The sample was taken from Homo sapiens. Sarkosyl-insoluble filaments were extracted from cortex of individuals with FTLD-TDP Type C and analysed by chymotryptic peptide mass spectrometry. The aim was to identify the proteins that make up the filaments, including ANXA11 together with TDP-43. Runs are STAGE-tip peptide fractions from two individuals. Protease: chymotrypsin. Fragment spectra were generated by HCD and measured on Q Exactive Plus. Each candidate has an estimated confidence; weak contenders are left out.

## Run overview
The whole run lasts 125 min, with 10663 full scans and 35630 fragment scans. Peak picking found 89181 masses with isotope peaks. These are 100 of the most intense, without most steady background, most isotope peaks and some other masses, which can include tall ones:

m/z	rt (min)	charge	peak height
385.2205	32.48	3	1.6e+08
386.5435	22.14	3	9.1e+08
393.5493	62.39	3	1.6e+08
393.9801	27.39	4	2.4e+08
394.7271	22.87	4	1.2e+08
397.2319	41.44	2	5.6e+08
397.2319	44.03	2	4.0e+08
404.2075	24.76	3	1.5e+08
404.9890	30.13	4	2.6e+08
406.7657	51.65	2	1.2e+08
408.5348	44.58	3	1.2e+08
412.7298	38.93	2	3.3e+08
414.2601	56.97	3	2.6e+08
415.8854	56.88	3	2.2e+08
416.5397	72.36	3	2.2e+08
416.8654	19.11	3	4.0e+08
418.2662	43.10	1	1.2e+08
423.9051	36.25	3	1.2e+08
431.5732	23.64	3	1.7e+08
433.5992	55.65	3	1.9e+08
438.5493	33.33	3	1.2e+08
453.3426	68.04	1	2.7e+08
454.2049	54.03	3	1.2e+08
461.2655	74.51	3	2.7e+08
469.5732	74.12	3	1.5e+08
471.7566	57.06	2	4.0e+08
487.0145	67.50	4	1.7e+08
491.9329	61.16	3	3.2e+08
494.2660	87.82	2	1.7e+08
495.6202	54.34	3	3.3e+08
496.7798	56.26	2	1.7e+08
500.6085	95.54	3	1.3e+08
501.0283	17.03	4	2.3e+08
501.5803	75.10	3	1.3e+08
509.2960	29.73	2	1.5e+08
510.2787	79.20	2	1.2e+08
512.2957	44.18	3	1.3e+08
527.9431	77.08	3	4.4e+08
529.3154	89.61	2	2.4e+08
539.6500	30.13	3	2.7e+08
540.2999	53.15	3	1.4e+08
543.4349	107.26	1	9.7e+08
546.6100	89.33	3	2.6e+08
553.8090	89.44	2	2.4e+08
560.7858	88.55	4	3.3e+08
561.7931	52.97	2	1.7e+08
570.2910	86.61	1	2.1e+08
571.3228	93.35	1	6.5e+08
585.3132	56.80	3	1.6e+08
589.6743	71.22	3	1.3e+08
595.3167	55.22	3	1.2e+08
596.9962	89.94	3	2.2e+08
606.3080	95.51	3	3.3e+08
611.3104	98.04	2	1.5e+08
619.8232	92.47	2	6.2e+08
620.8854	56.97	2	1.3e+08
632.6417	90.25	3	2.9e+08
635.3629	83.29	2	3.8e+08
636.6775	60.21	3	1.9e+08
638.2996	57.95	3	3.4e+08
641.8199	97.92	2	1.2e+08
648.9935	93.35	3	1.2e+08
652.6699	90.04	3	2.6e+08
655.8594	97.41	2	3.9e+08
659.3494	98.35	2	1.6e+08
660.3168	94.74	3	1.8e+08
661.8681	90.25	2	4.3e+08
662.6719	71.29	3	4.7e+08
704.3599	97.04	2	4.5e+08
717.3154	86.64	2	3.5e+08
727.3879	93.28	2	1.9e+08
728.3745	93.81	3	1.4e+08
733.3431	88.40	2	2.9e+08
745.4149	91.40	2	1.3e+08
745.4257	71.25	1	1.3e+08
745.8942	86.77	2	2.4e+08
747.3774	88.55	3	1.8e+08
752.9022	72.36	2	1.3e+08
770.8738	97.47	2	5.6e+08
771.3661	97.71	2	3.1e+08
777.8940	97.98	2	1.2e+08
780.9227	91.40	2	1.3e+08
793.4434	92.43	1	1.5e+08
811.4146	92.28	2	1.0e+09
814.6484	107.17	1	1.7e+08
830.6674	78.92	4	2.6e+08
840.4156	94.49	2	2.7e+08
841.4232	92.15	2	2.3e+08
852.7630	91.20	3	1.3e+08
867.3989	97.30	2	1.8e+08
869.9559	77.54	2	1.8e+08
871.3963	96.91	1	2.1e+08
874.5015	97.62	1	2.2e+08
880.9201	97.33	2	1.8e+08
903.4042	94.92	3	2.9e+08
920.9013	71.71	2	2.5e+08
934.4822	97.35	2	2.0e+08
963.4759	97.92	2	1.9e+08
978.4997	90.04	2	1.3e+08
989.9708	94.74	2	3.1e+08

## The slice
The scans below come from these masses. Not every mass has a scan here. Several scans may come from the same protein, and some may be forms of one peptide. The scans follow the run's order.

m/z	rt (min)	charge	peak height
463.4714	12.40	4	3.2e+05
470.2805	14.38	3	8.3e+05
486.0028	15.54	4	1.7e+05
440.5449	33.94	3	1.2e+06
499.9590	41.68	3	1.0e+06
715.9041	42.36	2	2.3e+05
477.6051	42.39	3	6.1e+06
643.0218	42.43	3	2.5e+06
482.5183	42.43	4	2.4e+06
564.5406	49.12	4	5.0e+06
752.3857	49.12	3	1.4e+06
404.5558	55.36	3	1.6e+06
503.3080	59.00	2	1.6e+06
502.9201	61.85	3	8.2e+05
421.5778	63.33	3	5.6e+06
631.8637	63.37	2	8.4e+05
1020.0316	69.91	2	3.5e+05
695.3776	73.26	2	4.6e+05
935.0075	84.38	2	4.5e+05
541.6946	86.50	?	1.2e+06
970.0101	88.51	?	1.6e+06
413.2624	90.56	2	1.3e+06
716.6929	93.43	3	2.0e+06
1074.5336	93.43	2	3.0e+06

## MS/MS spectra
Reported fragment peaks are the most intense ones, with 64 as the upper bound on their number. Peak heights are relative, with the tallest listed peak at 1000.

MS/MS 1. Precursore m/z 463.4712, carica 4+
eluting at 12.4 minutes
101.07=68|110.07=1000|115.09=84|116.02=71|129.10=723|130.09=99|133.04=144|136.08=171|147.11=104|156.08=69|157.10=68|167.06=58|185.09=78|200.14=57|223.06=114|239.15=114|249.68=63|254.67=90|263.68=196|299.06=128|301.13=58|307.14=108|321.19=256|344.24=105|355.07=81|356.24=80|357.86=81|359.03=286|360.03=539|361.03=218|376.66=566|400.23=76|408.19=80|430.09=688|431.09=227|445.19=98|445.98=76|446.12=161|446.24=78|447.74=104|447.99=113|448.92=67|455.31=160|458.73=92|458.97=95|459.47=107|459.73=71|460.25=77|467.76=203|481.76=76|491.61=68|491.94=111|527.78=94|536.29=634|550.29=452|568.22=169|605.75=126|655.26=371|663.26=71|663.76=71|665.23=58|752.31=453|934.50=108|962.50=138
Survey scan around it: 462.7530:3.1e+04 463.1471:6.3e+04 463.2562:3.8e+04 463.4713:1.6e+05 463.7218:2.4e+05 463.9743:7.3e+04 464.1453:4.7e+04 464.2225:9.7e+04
Assignment: VRAKADSAYHPSC[+57.0215]TC[+57.0215]K (high, 99%)
Source protein: Choline dehydrogenase, mitochondrial (CHDH, Q8NE62)
Explained peaks: 147.11 -> y1, 307.14 -> y2, 408.19 -> y3, 568.22 -> y4, 655.26 -> y5, 752.31 -> y6, 376.66 -> y6++, 445.19 -> y7++, 605.75 -> y10++, 663.26 -> y11++, 455.31 -> b4, 263.68 -> b5++, 321.19 -> b6++, 400.23 -> b8++, 962.50 -> b9, 481.76 -> b9++, 550.29 -> b10++, 129.10 -> y1-H2O, 130.09 -> y1-NH3, 239.15 -> b2-NH3, 254.67 -> b5-H2O++, 458.97 -> precursor-H2O++++, 157.10 -> internal PS-CO, 185.09 -> internal PS, 200.14 -> internal AK, 301.13 -> internal YH, 356.24 -> internal RAK, 110.07 -> immonium H, 133.04 -> immonium C(cam), 136.08 -> immonium Y, 663.76 -> y11++ M+1

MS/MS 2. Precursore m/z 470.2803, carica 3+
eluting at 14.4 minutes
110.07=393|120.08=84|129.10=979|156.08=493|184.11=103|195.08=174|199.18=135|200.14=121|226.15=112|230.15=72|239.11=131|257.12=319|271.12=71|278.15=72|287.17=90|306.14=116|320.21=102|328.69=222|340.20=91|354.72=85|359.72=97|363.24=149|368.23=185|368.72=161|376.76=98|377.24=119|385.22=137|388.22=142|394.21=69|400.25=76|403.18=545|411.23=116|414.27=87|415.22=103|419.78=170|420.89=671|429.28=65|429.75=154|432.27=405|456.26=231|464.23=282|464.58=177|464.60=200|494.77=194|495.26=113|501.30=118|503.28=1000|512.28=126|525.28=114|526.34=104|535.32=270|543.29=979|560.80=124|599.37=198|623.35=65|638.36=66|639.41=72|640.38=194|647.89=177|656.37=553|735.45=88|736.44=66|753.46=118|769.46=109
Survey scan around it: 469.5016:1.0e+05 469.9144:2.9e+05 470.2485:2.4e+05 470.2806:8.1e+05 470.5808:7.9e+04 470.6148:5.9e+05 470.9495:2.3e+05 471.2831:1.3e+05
Assignment: NPKATKIISAKTH (high, 99%)
Source protein: Dihydropyrimidinase-related protein 4 (DPYSL4, O14531)
Explained peaks: 156.08 -> y1, 257.12 -> y2, 385.22 -> y3, 456.26 -> y4, 543.29 -> y5, 656.37 -> y6, 328.69 -> y6++, 769.46 -> y7, 535.32 -> y10++, 599.37 -> y11++, 647.89 -> y12++, 432.27 -> y12+++, 340.20 -> b3, 512.28 -> b5, 640.38 -> b6, 753.46 -> b7, 377.24 -> b7++, 239.11 -> y2-H2O, 525.28 -> y5-H2O, 638.36 -> y6-H2O, 195.08 -> b2-NH3, 394.21 -> b4-NH3, 623.35 -> b6-NH3, 735.45 -> b7-H2O, 736.44 -> b7-NH3, 368.23 -> b7-H2O++, 368.72 -> b7-NH3++, 184.11 -> a2, 464.60 -> precursor-NH3+++, 200.14 -> internal KA, 226.15 -> internal PK, 230.15 -> internal TK, 287.17 -> internal SAK, 388.22 -> internal SAKT, 400.25 -> internal ISAK, 414.27 -> internal ATKI, 429.28 -> internal KATK, 526.34 -> internal PKATK, 110.07 -> immonium H

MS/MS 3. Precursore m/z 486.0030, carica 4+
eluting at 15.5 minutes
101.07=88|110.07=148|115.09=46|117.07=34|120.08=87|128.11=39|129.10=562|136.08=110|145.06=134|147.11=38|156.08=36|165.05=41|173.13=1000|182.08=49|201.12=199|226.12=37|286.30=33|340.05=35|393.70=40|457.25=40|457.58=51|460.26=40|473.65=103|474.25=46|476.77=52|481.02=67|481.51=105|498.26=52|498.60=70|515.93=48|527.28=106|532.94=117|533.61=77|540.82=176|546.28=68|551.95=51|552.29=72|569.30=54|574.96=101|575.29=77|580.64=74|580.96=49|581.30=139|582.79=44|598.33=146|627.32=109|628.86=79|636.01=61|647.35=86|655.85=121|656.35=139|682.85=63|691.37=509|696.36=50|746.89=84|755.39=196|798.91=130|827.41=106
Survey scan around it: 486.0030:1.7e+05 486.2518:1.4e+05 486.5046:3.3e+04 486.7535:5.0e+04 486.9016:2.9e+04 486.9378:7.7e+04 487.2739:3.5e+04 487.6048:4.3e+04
Assignment: SLSGSQADDHIARRTAQK (high, 99%)
Source protein: Dihydropyrimidinase-related protein 4 (DPYSL4, O14531)
Explained peaks: 147.11 -> y1, 540.82 -> y9++, 598.33 -> y10++, 655.85 -> y11++, 691.37 -> y12++, 755.39 -> y13++, 798.91 -> y14++, 532.94 -> y14+++, 827.41 -> y15++, 551.95 -> y15+++, 580.96 -> y16+++, 201.12 -> b2, 129.10 -> y1-H2O, 682.85 -> y12-NH3++, 746.89 -> y13-NH3++, 173.13 -> a2, 117.07 -> internal SG-CO, 145.06 -> internal SG, 457.25 -> internal RTAQ, 101.07 -> immonium Q, 110.07 -> immonium H, 552.29 -> y15+++ M+1, 656.35 -> y11++ M+1

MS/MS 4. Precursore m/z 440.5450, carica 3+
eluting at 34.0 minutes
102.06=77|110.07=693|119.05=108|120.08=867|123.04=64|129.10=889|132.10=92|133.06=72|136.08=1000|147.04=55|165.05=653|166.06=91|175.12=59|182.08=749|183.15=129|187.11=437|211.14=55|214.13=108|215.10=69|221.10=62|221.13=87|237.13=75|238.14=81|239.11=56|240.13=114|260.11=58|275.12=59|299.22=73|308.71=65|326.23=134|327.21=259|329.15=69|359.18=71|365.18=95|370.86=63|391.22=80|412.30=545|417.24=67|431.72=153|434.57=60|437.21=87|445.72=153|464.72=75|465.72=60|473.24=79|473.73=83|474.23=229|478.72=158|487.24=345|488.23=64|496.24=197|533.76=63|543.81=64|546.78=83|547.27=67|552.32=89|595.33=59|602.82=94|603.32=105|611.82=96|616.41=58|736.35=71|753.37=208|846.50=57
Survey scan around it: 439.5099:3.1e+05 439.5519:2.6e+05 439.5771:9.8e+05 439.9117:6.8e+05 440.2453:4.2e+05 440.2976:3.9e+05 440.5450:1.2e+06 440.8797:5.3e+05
Assignment: KVC[+57.0215]VEHHTFY (fairly high, 90%)
Source protein: Band 4.1-like protein 2 (EPB41L2, O43491)
Explained peaks: 182.08 -> y1, 329.15 -> y2, 753.37 -> b6, 445.72 -> b7++, 496.24 -> b8++, 275.12 -> y4-H2O++, 211.14 -> b2-NH3, 736.35 -> b6-NH3, 437.21 -> b7-NH3++, 487.24 -> b8-H2O++, 221.10 -> internal HT-H2O, 239.11 -> internal HT, 260.11 -> internal VC[+57.0215], 359.18 -> internal VC[+57.0215]V, 102.06 -> immonium E, 110.07 -> immonium H, 120.08 -> immonium F, 136.08 -> immonium Y

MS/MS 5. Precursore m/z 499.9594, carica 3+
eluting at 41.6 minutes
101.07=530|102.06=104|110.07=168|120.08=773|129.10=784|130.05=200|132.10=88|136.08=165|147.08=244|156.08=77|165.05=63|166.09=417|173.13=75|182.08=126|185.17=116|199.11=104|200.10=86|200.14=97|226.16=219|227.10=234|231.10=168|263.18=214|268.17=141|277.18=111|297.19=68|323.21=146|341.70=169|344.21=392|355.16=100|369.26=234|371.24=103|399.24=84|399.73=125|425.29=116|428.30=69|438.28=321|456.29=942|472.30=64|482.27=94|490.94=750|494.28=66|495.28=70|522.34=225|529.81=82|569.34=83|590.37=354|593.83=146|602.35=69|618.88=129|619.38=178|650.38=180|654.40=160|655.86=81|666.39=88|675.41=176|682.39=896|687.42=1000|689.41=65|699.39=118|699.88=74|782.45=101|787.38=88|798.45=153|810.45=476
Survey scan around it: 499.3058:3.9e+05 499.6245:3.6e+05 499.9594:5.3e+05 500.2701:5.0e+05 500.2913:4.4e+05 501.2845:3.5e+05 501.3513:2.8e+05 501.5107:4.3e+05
Assignment: RLVSPEQPPKAKF via the M+1 peak (high, 99%)
Source protein: Band 4.1-like protein 2 (EPB41L2, O43491)
Explained peaks: 166.09 -> y1, 590.37 -> y5, 687.42 -> y6, 344.21 -> y6++, 369.26 -> b3, 456.29 -> b4, 277.18 -> b5++, 682.39 -> b6, 341.70 -> b6++, 810.45 -> b7, 602.35 -> b11++, 666.39 -> b12++, 798.45 -> y7-NH3, 399.73 -> y7-NH3++, 438.28 -> b4-H2O, 268.17 -> b5-H2O++, 593.83 -> b11-NH3++, 428.30 -> a4, 654.40 -> a6, 782.45 -> a7, 199.11 -> internal PE-CO, 200.14 -> internal KA, 226.16 -> internal PK, 227.10 -> internal PE, 297.19 -> internal PKA, 323.21 -> internal PPK, 355.16 -> internal PEQ, 425.29 -> internal PKAK, 522.34 -> internal PPKAK, 101.07 -> immonium Q, 102.06 -> immonium E, 120.08 -> immonium F

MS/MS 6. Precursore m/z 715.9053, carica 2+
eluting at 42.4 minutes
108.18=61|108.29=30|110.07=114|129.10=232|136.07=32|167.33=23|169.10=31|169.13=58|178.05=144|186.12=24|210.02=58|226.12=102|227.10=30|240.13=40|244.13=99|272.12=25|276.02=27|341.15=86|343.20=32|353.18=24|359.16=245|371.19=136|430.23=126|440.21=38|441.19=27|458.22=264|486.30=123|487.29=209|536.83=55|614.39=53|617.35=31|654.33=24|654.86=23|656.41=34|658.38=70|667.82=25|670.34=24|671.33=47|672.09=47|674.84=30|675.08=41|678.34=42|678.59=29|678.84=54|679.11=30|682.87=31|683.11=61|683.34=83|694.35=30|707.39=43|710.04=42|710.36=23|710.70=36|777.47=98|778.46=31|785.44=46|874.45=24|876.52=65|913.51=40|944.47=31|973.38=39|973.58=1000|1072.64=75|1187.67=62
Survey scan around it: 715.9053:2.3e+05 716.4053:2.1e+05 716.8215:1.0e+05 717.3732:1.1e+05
Assignment: DKDVPVYKPRTL (high, 99%)
Source protein: Choline dehydrogenase, mitochondrial (CHDH, Q8NE62)
Explained peaks: 486.30 -> y4, 614.39 -> y5, 777.47 -> y6, 876.52 -> y7, 973.58 -> y8, 487.29 -> y8++, 1072.64 -> y9, 536.83 -> y9++, 1187.67 -> y10, 658.38 -> y11++, 244.13 -> b2, 359.16 -> b3, 458.22 -> b4, 226.12 -> b2-H2O, 227.10 -> b2-NH3, 341.15 -> b3-H2O, 440.21 -> b4-H2O, 441.19 -> b4-NH3, 430.23 -> a4, 707.39 -> precursor-NH3++, 343.20 -> internal KDV, 136.07 -> immonium Y

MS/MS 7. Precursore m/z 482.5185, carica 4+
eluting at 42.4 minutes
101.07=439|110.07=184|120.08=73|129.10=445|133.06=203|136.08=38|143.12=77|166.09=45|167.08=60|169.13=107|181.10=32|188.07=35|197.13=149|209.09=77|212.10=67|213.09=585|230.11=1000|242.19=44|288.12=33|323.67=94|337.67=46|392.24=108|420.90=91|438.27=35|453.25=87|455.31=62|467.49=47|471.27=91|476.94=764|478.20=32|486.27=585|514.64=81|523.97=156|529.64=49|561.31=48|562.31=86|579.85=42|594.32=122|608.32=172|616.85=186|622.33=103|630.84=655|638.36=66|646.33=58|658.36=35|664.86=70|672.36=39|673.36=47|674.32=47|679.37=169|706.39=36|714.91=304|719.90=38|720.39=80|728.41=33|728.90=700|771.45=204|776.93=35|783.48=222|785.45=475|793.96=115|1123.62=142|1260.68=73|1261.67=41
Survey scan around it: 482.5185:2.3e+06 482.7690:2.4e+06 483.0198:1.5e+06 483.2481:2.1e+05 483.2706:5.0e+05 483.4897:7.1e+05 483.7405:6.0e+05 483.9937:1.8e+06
Assignment: LKLRSANPQDHPVIQPN (high, 98%)
Source protein: Choline dehydrogenase, mitochondrial (CHDH, Q8NE62)
Explained peaks: 133.06 -> y1, 230.11 -> y2, 242.19 -> b2, 783.48 -> b7, 392.24 -> b7++, 1123.62 -> b10, 562.31 -> b10++, 1260.68 -> b11, 630.84 -> b11++, 420.90 -> b11+++, 679.37 -> b12++, 453.25 -> b12+++, 728.90 -> b13++, 486.27 -> b13+++, 785.45 -> b14++, 523.97 -> b14+++, 212.10 -> y2-H2O, 213.09 -> y2-NH3, 169.13 -> b3-H2O++, 622.33 -> b11-NH3++, 719.90 -> b13-H2O++, 720.39 -> b13-NH3++, 776.93 -> b14-NH3++, 197.13 -> internal PV, 478.20 -> internal PQDH, 674.32 -> internal PQDHPV, 101.07 -> immonium Q, 110.07 -> immonium H

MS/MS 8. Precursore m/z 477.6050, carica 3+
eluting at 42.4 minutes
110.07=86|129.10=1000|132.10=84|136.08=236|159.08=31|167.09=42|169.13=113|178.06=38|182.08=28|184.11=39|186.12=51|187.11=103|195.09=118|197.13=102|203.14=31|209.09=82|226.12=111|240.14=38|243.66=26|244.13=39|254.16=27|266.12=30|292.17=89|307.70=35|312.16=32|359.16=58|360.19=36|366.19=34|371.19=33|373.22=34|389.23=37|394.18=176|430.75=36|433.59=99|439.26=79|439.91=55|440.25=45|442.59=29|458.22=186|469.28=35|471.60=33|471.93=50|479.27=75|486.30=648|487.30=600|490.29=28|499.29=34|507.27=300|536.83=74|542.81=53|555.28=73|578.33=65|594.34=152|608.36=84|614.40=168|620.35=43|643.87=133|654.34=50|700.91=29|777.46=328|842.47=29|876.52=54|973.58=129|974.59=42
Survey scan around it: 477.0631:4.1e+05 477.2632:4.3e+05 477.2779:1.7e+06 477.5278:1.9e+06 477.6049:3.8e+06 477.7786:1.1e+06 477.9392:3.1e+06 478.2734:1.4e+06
Same neutral mass as scan 6, in a different charge state and at about the same time. Shared peaks include scan 6's b4, y4, y5, y6, y7, y8, y8++ and y9++.
Assignment: DKDVPVYKPRTL (high, 99%)
Source protein: Choline dehydrogenase, mitochondrial (CHDH, Q8NE62)
Explained peaks: 132.10 -> y1, 486.30 -> y4, 243.66 -> y4++, 614.40 -> y5, 307.70 -> y5++, 777.46 -> y6, 389.23 -> y6++, 876.52 -> y7, 973.58 -> y8, 487.30 -> y8++, 536.83 -> y9++, 594.34 -> y10++, 439.26 -> y11+++, 244.13 -> b2, 359.16 -> b3, 458.22 -> b4, 555.28 -> b5, 654.34 -> b6, 186.12 -> y3-H2O++, 469.28 -> y4-NH3, 226.12 -> b2-H2O, 471.60 -> precursor-H2O+++, 471.93 -> precursor-NH3+++, 169.13 -> internal VP-CO, 197.13 -> internal VP, 254.16 -> internal PR, 292.17 -> internal YK, 312.16 -> internal DVP, 360.19 -> internal PVY, 440.25 -> internal KDVP, 136.08 -> immonium Y

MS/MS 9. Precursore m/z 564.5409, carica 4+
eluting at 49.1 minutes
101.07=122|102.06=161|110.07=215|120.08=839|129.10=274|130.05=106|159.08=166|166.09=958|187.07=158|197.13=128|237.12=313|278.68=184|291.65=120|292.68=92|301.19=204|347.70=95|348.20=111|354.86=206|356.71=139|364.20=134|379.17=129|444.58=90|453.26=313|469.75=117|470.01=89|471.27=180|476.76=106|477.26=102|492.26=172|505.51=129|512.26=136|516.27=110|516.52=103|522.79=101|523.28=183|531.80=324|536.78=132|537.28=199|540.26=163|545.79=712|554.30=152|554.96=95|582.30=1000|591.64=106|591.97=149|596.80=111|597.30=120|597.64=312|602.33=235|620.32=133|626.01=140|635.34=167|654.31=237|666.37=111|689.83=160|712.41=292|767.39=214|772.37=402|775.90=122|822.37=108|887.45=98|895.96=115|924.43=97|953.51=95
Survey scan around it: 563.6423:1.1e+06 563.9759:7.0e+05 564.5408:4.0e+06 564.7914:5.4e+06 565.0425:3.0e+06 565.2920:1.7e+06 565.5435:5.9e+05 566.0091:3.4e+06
Assignment: RGKELQPGSHIQSDKEIDAF (high, 99%)
Source protein: Choline dehydrogenase, mitochondrial (CHDH, Q8NE62)
Explained peaks: 166.09 -> y1, 237.12 -> y2, 924.43 -> y8, 772.37 -> y14++, 471.27 -> b4, 292.68 -> b5++, 712.41 -> b6, 356.71 -> b6++, 477.26 -> b9++, 545.79 -> b10++, 364.20 -> b10+++, 602.33 -> b11++, 666.37 -> b12++, 444.58 -> b12+++, 767.39 -> b14++, 895.96 -> b16++, 597.64 -> b16+++, 635.34 -> b17+++, 453.26 -> b4-H2O, 347.70 -> b6-H2O++, 348.20 -> b6-NH3++, 536.78 -> b10-H2O++, 537.28 -> b10-NH3++, 887.45 -> b16-NH3++, 159.08 -> internal DA-CO, 187.07 -> internal DA, 379.17 -> internal PGSH, 492.26 -> internal PGSHI, 620.32 -> internal PGSHIQ, 101.07 -> immonium Q, 102.06 -> immonium E, 110.07 -> immonium H, 120.08 -> immonium F

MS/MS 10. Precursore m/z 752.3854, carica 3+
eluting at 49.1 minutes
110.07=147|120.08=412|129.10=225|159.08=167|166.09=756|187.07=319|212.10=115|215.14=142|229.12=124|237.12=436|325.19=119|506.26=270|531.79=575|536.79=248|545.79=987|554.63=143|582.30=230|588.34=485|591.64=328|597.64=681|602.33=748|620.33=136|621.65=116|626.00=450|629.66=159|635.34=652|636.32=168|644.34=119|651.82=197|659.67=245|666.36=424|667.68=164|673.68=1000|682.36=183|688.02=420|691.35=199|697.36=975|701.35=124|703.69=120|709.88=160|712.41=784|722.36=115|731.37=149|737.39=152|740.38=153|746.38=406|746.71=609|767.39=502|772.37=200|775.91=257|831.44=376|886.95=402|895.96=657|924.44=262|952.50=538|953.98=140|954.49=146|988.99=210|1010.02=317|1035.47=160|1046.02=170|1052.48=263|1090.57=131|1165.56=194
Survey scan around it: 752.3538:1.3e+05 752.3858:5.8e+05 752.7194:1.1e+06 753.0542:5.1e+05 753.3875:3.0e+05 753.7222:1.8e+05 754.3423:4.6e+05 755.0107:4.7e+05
Same neutral mass as scan 9, in a different charge state and at about the same time. The peaks in common include scan 9's b11++, b12++, b14++, b16++, y1, y2, y8 and y14++.
Assignment: RGKELQPGSHIQSDKEIDAF (high, 99%)
Source protein: Choline dehydrogenase, mitochondrial (CHDH, Q8NE62)
Explained peaks: 166.09 -> y1, 237.12 -> y2, 722.36 -> y6, 924.44 -> y8, 1052.48 -> y9, 1165.56 -> y10, 651.82 -> y11++, 772.37 -> y14++, 712.41 -> b6, 1090.57 -> b10, 545.79 -> b10++, 602.33 -> b11++, 666.36 -> b12++, 709.88 -> b13++, 767.39 -> b14++, 831.44 -> b15++, 895.96 -> b16++, 952.50 -> b17++, 1010.02 -> b18++, 536.79 -> b10-H2O++, 886.95 -> b16-H2O++, 746.38 -> precursor-H2O+++, 746.71 -> precursor-NH3+++, 159.08 -> internal DA-CO, 187.07 -> internal DA, 229.12 -> internal ID, 110.07 -> immonium H, 120.08 -> immonium F

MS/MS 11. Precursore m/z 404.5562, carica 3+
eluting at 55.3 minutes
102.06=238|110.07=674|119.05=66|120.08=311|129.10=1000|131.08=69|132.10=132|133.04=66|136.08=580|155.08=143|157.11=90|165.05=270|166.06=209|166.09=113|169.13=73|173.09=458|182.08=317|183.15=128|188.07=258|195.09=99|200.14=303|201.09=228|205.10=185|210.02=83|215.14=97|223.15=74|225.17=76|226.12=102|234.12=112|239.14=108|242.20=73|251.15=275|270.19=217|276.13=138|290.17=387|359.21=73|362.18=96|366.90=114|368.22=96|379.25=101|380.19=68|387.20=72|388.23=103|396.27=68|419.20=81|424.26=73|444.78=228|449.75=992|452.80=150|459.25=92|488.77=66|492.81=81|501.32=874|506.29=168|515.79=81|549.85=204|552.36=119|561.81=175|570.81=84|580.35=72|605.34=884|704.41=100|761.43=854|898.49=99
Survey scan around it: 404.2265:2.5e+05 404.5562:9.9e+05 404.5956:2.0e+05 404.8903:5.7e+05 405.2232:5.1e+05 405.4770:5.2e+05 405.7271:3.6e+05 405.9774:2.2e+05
Assignment: AEIHGVPRGLY (high, 99%)
Source protein: Dihydropyrimidinase-related protein 4 (DPYSL4, O14531)
Explained peaks: 182.08 -> y1, 605.34 -> y5, 704.41 -> y6, 761.43 -> y7, 898.49 -> y8, 449.75 -> y8++, 506.29 -> y9++, 570.81 -> y10++, 201.09 -> b2, 226.12 -> b4++, 459.25 -> b9++, 515.79 -> b10++, 561.81 -> y10-H2O++, 173.09 -> a2, 195.09 -> internal HG, 223.15 -> internal IH-CO, 251.15 -> internal IH, 362.18 -> internal EIH-H2O, 380.19 -> internal EIH, 424.26 -> internal PRGL, 102.06 -> immonium E, 110.07 -> immonium H, 136.08 -> immonium Y

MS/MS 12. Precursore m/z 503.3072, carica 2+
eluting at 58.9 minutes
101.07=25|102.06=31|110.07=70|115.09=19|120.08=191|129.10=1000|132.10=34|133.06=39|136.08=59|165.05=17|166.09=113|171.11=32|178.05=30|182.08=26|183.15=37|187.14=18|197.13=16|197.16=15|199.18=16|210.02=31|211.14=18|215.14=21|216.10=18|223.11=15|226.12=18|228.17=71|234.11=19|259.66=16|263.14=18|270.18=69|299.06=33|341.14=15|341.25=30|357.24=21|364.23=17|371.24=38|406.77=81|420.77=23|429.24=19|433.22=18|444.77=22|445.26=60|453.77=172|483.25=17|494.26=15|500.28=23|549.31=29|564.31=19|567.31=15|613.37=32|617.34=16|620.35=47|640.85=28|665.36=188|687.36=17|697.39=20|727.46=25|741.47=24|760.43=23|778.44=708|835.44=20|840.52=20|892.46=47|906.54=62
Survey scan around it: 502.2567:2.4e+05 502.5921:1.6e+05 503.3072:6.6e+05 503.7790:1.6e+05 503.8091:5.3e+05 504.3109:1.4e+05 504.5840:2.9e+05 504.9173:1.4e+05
Assignment: VKLTREIF (high, 99%)
Source protein: Choline dehydrogenase, mitochondrial (CHDH, Q8NE62)
Explained peaks: 166.09 -> y1, 564.31 -> y4, 665.36 -> y5, 778.44 -> y6, 906.54 -> y7, 453.77 -> y7++, 228.17 -> b2, 341.25 -> b3, 364.23 -> b6++, 840.52 -> b7, 420.77 -> b7++, 760.43 -> y6-H2O, 445.26 -> y7-NH3++, 211.14 -> b2-NH3, 187.14 -> internal LT-CO, 197.13 -> internal LT-H2O, 215.14 -> internal LT, 371.24 -> internal LTR, 500.28 -> internal LTRE, 102.06 -> immonium E, 120.08 -> immonium F

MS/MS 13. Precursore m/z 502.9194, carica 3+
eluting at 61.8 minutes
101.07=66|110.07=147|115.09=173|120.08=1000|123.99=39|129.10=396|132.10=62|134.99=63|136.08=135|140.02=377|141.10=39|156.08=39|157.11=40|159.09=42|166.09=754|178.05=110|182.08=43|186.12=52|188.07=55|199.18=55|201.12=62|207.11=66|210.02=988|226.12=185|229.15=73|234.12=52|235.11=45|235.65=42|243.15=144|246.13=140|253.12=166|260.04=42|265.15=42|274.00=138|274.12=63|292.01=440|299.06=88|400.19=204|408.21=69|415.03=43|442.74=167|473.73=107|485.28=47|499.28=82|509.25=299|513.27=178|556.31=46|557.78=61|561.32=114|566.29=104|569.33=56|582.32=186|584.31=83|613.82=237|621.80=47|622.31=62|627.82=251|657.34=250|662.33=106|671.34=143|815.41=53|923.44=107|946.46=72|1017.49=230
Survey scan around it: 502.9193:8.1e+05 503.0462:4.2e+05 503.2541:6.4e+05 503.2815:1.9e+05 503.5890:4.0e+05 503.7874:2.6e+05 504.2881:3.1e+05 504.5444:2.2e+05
Assignment: RQDIASGRLPC[+57.0215]SF (high, 99%)
Source protein: Band 4.1-like protein 2 (EPB41L2, O43491)
Explained peaks: 166.09 -> y1, 253.12 -> y2, 923.44 -> y8, 400.19 -> b3, 513.27 -> b4, 584.31 -> b5, 442.74 -> b8++, 499.28 -> b9++, 627.82 -> b11++, 235.11 -> y2-H2O, 662.33 -> b12-H2O++, 485.28 -> a4, 101.07 -> immonium Q, 120.08 -> immonium F

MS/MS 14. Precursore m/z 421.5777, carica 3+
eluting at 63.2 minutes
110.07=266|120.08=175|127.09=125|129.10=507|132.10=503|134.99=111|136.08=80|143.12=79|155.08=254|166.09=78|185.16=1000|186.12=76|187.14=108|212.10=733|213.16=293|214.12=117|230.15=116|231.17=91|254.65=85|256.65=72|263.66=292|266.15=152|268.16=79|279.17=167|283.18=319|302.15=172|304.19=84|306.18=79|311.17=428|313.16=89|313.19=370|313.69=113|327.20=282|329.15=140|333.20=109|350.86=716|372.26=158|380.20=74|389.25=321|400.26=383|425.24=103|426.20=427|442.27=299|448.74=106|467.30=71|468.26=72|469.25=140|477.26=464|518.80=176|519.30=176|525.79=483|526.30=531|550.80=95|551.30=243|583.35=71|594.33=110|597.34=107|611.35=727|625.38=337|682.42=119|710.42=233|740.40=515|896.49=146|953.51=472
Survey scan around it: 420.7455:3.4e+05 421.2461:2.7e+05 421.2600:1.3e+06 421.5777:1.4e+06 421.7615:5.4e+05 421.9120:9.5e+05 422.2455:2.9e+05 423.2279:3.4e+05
Assignment: VLPGGVDVHTRL (high, 99%)
Source protein: Dihydropyrimidinase-related protein 4 (DPYSL4, O14531)
Explained peaks: 132.10 -> y1, 389.25 -> y3, 526.30 -> y4, 263.66 -> y4++, 625.38 -> y5, 313.19 -> y5++, 740.40 -> y6, 896.49 -> y8, 953.51 -> y9, 477.26 -> y9++, 525.79 -> y10++, 350.86 -> y10+++, 213.16 -> b2, 186.12 -> y3-H2O++, 254.65 -> y4-H2O++, 304.19 -> y5-H2O++, 468.26 -> y9-H2O++, 185.16 -> a2, 127.09 -> internal PG-CO, 155.08 -> internal PG, 212.10 -> internal PGG, 214.12 -> internal GGV, 268.16 -> internal LPG, 311.17 -> internal PGGV, 329.15 -> internal GGVD, 426.20 -> internal PGGVD, 110.07 -> immonium H

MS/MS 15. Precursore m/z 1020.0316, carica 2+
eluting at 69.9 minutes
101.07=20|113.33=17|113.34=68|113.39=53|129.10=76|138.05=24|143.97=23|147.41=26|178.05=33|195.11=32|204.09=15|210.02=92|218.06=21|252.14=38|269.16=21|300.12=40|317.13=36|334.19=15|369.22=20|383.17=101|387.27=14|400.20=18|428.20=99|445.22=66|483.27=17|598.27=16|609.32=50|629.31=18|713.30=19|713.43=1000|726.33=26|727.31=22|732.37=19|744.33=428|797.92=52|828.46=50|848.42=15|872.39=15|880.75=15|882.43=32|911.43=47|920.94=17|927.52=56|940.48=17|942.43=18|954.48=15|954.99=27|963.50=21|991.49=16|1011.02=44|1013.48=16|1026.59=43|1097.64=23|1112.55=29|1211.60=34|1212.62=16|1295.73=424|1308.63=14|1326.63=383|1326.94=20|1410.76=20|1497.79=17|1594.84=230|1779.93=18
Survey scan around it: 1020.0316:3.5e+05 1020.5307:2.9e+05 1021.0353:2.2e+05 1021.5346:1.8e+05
Assignment: KMGQPSDPTAVVDPQTRVL (high, 99%)
Source protein: Choline dehydrogenase, mitochondrial (CHDH, Q8NE62)
Explained peaks: 387.27 -> y3, 713.43 -> y6, 828.46 -> y7, 927.52 -> y8, 1026.59 -> y9, 1097.64 -> y10, 1295.73 -> y12, 1410.76 -> y13, 1497.79 -> y14, 1594.84 -> y15, 797.92 -> y15++, 1779.93 -> y17, 445.22 -> b4, 629.31 -> b6, 744.33 -> b7, 942.43 -> b9, 1013.48 -> b10, 1112.55 -> b11, 1211.60 -> b12, 1326.63 -> b13, 954.48 -> b18++, 428.20 -> b4-NH3, 726.33 -> b7-H2O, 727.31 -> b7-NH3, 1308.63 -> b13-H2O, 1011.02 -> precursor-H2O++, 300.12 -> internal PSD, 317.13 -> internal MGQ, 483.27 -> internal PQTR, 101.07 -> immonium Q, 954.99 -> b18++ M+1

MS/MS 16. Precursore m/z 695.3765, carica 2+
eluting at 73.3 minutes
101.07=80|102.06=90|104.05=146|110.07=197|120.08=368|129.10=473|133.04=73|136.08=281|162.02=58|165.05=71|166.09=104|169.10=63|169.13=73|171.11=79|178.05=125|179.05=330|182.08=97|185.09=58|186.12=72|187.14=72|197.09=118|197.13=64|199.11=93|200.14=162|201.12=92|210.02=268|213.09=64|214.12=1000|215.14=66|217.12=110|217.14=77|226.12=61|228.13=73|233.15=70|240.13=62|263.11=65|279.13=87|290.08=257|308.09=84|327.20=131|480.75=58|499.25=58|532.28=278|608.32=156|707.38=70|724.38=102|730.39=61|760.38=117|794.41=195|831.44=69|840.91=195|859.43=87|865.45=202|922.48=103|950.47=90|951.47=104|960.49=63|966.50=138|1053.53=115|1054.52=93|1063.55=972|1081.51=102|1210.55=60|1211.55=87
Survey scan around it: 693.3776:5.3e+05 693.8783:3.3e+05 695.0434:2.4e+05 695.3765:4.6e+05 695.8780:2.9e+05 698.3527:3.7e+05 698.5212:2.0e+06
Assignment: VNIPTASVTGRQF (high, 99%)
Source protein: Ras GTPase-activating protein nGAP (RASAL2, Q9UJF2)
Explained peaks: 166.09 -> y1, 608.32 -> y5, 707.38 -> y6, 794.41 -> y7, 865.45 -> y8, 966.50 -> y9, 1063.55 -> y10, 532.28 -> y10++, 214.12 -> b2, 327.20 -> b3, 197.09 -> b2-NH3, 186.12 -> a2, 171.11 -> internal PT-CO, 199.11 -> internal PT, 200.14 -> internal NI-CO, 201.12 -> internal VT, 228.13 -> internal NI, 101.07 -> immonium Q, 120.08 -> immonium F

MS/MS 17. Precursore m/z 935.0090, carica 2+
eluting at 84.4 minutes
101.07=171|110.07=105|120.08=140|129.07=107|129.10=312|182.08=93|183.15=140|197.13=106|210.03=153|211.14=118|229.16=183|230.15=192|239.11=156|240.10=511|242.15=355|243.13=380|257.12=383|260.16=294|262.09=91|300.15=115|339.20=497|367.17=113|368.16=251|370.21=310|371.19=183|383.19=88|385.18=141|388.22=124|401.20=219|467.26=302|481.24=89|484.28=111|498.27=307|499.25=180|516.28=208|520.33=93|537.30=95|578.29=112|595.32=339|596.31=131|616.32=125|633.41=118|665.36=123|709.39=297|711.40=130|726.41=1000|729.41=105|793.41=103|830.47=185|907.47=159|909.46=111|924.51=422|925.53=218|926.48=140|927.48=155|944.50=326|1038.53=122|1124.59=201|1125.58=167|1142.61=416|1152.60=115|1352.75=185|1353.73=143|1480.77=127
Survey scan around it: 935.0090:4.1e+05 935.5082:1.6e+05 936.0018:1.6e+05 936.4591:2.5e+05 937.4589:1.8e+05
Assignment: ADITKSLTNPTPIQQQL via the M+1 peak (high, 99%)
Source protein: Ras GTPase-activating protein nGAP (RASAL2, Q9UJF2)
Explained peaks: 260.16 -> y2, 388.22 -> y3, 516.28 -> y4, 726.41 -> y6, 924.51 -> y8, 300.15 -> b3, 401.20 -> b4, 616.32 -> b6, 729.41 -> b7, 830.47 -> b8, 944.50 -> b9, 1142.61 -> b11, 1352.75 -> b13, 1480.77 -> b14, 242.15 -> y2-H2O, 243.13 -> y2-NH3, 370.21 -> y3-H2O, 371.19 -> y3-NH3, 498.27 -> y4-H2O, 499.25 -> y4-NH3, 709.39 -> y6-NH3, 383.19 -> b4-H2O, 711.40 -> b7-H2O, 926.48 -> b9-H2O, 927.48 -> b9-NH3, 1124.59 -> b11-H2O, 1125.58 -> b11-NH3, 183.15 -> internal PI-CO, 211.14 -> internal PI, 230.15 -> internal TK, 257.12 -> internal QQ, 339.20 -> internal PIQ, 385.18 -> internal QQQ, 467.26 -> internal PIQQ, 537.30 -> internal PTPIQ, 595.32 -> internal PIQQQ, 665.36 -> internal PTPIQQ, 101.07 -> immonium Q

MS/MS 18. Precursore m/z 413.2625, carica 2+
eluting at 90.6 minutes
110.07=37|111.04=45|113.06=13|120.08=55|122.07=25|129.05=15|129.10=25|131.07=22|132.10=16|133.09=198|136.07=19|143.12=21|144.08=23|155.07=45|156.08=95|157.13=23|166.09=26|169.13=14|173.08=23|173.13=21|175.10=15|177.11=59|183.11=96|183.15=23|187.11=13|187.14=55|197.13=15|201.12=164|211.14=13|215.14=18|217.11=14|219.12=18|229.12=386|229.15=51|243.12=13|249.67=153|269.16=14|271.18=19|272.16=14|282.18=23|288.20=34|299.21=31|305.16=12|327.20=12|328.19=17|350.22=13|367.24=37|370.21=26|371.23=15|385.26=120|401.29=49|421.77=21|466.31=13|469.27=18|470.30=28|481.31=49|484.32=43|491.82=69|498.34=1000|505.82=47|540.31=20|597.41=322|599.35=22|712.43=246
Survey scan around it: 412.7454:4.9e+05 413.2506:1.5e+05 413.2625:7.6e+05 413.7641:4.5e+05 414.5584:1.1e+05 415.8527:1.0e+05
Assignment: LDVPIRL (fairly high, 95%)
Source protein: Ras GTPase-activating protein nGAP (RASAL2, Q9UJF2)
Explained peaks: 132.10 -> y1, 288.20 -> y2, 401.29 -> y3, 498.34 -> y4, 249.67 -> y4++, 597.41 -> y5, 299.21 -> y5++, 712.43 -> y6, 229.12 -> b2, 328.19 -> b3, 271.18 -> y2-NH3, 481.31 -> y4-NH3, 201.12 -> a2, 169.13 -> internal VP-CO, 183.15 -> internal PI-CO, 197.13 -> internal VP, 211.14 -> internal PI, 367.24 -> internal PIR, 466.31 -> internal VPIR

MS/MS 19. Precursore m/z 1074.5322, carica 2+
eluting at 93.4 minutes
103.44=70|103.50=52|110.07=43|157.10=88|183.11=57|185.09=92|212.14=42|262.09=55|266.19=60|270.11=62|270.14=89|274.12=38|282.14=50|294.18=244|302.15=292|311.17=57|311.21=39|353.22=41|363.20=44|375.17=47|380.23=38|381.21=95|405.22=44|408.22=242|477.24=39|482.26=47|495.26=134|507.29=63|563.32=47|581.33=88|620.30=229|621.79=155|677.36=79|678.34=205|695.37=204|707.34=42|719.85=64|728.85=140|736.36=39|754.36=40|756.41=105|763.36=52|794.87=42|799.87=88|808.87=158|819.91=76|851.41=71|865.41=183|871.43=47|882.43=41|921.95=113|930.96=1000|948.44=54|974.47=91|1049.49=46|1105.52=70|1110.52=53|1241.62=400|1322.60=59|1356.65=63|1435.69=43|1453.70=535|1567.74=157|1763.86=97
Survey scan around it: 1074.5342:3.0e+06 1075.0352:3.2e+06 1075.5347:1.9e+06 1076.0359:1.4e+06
Assignment: VTSPPVNPDPTTADHLTC[+57.0215]LL (high, 99%)
Source protein: Dihydropyrimidinase-related protein 4 (DPYSL4, O14531)
Explained peaks: 405.22 -> y3, 756.41 -> y6, 871.43 -> y7, 1241.62 -> y11, 1356.65 -> y12, 1453.70 -> y13, 1567.74 -> y14, 1763.86 -> y16, 882.43 -> y16++, 930.96 -> y17++, 974.47 -> y18++, 482.26 -> b5, 581.33 -> b6, 695.37 -> b7, 1435.69 -> y13-H2O, 921.95 -> y17-H2O++, 183.11 -> b2-H2O, 270.14 -> b3-H2O, 563.32 -> b6-H2O, 677.36 -> b7-H2O, 157.10 -> internal SP-CO, 185.09 -> internal SP, 262.09 -> internal TC[+57.0215], 274.12 -> internal C[+57.0215]L, 282.14 -> internal SPP, 294.18 -> internal PPV, 311.17 -> internal PVN, 375.17 -> internal LTC[+57.0215], 381.21 -> internal SPPV, 408.22 -> internal PPVN, 620.30 -> internal PPVNPD, 110.07 -> immonium H

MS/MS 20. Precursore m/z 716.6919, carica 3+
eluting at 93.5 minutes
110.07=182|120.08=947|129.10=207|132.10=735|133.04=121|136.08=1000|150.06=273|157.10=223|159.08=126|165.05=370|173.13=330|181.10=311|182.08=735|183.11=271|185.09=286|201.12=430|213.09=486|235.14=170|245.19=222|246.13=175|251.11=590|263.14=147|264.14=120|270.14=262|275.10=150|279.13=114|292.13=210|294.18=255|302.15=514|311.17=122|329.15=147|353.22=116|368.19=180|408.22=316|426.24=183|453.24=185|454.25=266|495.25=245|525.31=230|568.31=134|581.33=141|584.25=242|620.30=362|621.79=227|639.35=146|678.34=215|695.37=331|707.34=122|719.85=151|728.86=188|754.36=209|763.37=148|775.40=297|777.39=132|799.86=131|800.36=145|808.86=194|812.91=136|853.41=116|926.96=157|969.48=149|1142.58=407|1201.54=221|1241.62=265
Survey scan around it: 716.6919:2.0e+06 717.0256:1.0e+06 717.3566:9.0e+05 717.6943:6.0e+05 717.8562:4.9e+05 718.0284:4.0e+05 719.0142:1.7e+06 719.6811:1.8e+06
Same neutral mass as scan 19, in a different charge state and at about the same time. Shared peaks include scan 19's b6, b7 and y11.
Assignment: VTSPPVNPDPTTADHLTC[+57.0215]LL (fairly high, 90%)
Source protein: Dihydropyrimidinase-related protein 4 (DPYSL4, O14531)
Explained peaks: 132.10 -> y1, 245.19 -> y2, 1241.62 -> y11, 201.12 -> b2, 581.33 -> b6, 695.37 -> b7, 183.11 -> b2-H2O, 270.14 -> b3-H2O, 678.34 -> b7-NH3, 775.40 -> b8-NH3, 812.91 -> b16-H2O++, 173.13 -> a2, 294.18 -> internal PPV, 311.17 -> internal PVN, 408.22 -> internal PPVN, 620.30 -> internal PPVNPD, 110.07 -> immonium H, 133.04 -> immonium C(cam)

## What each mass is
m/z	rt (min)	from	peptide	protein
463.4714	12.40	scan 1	VRAKADSAYHPSC[+57.0215]TC[+57.0215]K	CHDH
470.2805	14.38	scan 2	NPKATKIISAKTH	DPYSL4
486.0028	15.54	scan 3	SLSGSQADDHIARRTAQK	DPYSL4
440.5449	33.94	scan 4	KVC[+57.0215]VEHHTFY	EPB41L2
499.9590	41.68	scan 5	RLVSPEQPPKAKF via the M+1 peak	EPB41L2
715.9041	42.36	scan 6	DKDVPVYKPRTL	CHDH
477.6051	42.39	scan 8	DKDVPVYKPRTL	CHDH
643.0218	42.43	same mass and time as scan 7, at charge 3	LKLRSANPQDHPVIQPN	CHDH
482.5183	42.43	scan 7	LKLRSANPQDHPVIQPN	CHDH
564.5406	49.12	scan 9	RGKELQPGSHIQSDKEIDAF	CHDH
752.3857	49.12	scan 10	RGKELQPGSHIQSDKEIDAF	CHDH
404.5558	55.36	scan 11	AEIHGVPRGLY	DPYSL4
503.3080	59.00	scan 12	VKLTREIF	CHDH
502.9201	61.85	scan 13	RQDIASGRLPC[+57.0215]SF	EPB41L2
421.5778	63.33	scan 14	VLPGGVDVHTRL	DPYSL4
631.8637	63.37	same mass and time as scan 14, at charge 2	VLPGGVDVHTRL	DPYSL4
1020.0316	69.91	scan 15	KMGQPSDPTAVVDPQTRVL	CHDH
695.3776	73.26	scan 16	VNIPTASVTGRQF	RASAL2
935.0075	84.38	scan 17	ADITKSLTNPTPIQQQL via the M+1 peak	RASAL2
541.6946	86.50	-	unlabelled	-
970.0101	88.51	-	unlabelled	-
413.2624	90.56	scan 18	LDVPIRL	RASAL2
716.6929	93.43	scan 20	VTSPPVNPDPTTADHLTC[+57.0215]LL	DPYSL4
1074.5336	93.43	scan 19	VTSPPVNPDPTTADHLTC[+57.0215]LL	DPYSL4

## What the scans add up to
- Scans 1, 6, 7, 8, 9, 10, 12 and 15: 6 peptides of Choline dehydrogenase, mitochondrial (CHDH, Q8NE62). These scans cover residues 435-451, 466-473, 482-535 and 579-590 of its 594 residues.
- Scans 2, 3, 11, 14, 19 and 20: 5 peptides of Dihydropyrimidinase-related protein 4 (DPYSL4, O14531). These scans cover residues 65-76, 302-321, 413-425, 489-499 and 540-557 of its 572 residues.
- Scans 4, 5 and 13: 3 peptides of Band 4.1-like protein 2 (EPB41L2, O43491). These scans cover residues 318-330 and 486-508 of its 1005 residues.
- Scans 16, 17 and 18: 3 peptides of Ras GTPase-activating protein nGAP (RASAL2, Q9UJF2). These scans cover residues 250-262, 610-626 and 727-733 of its 1139 residues.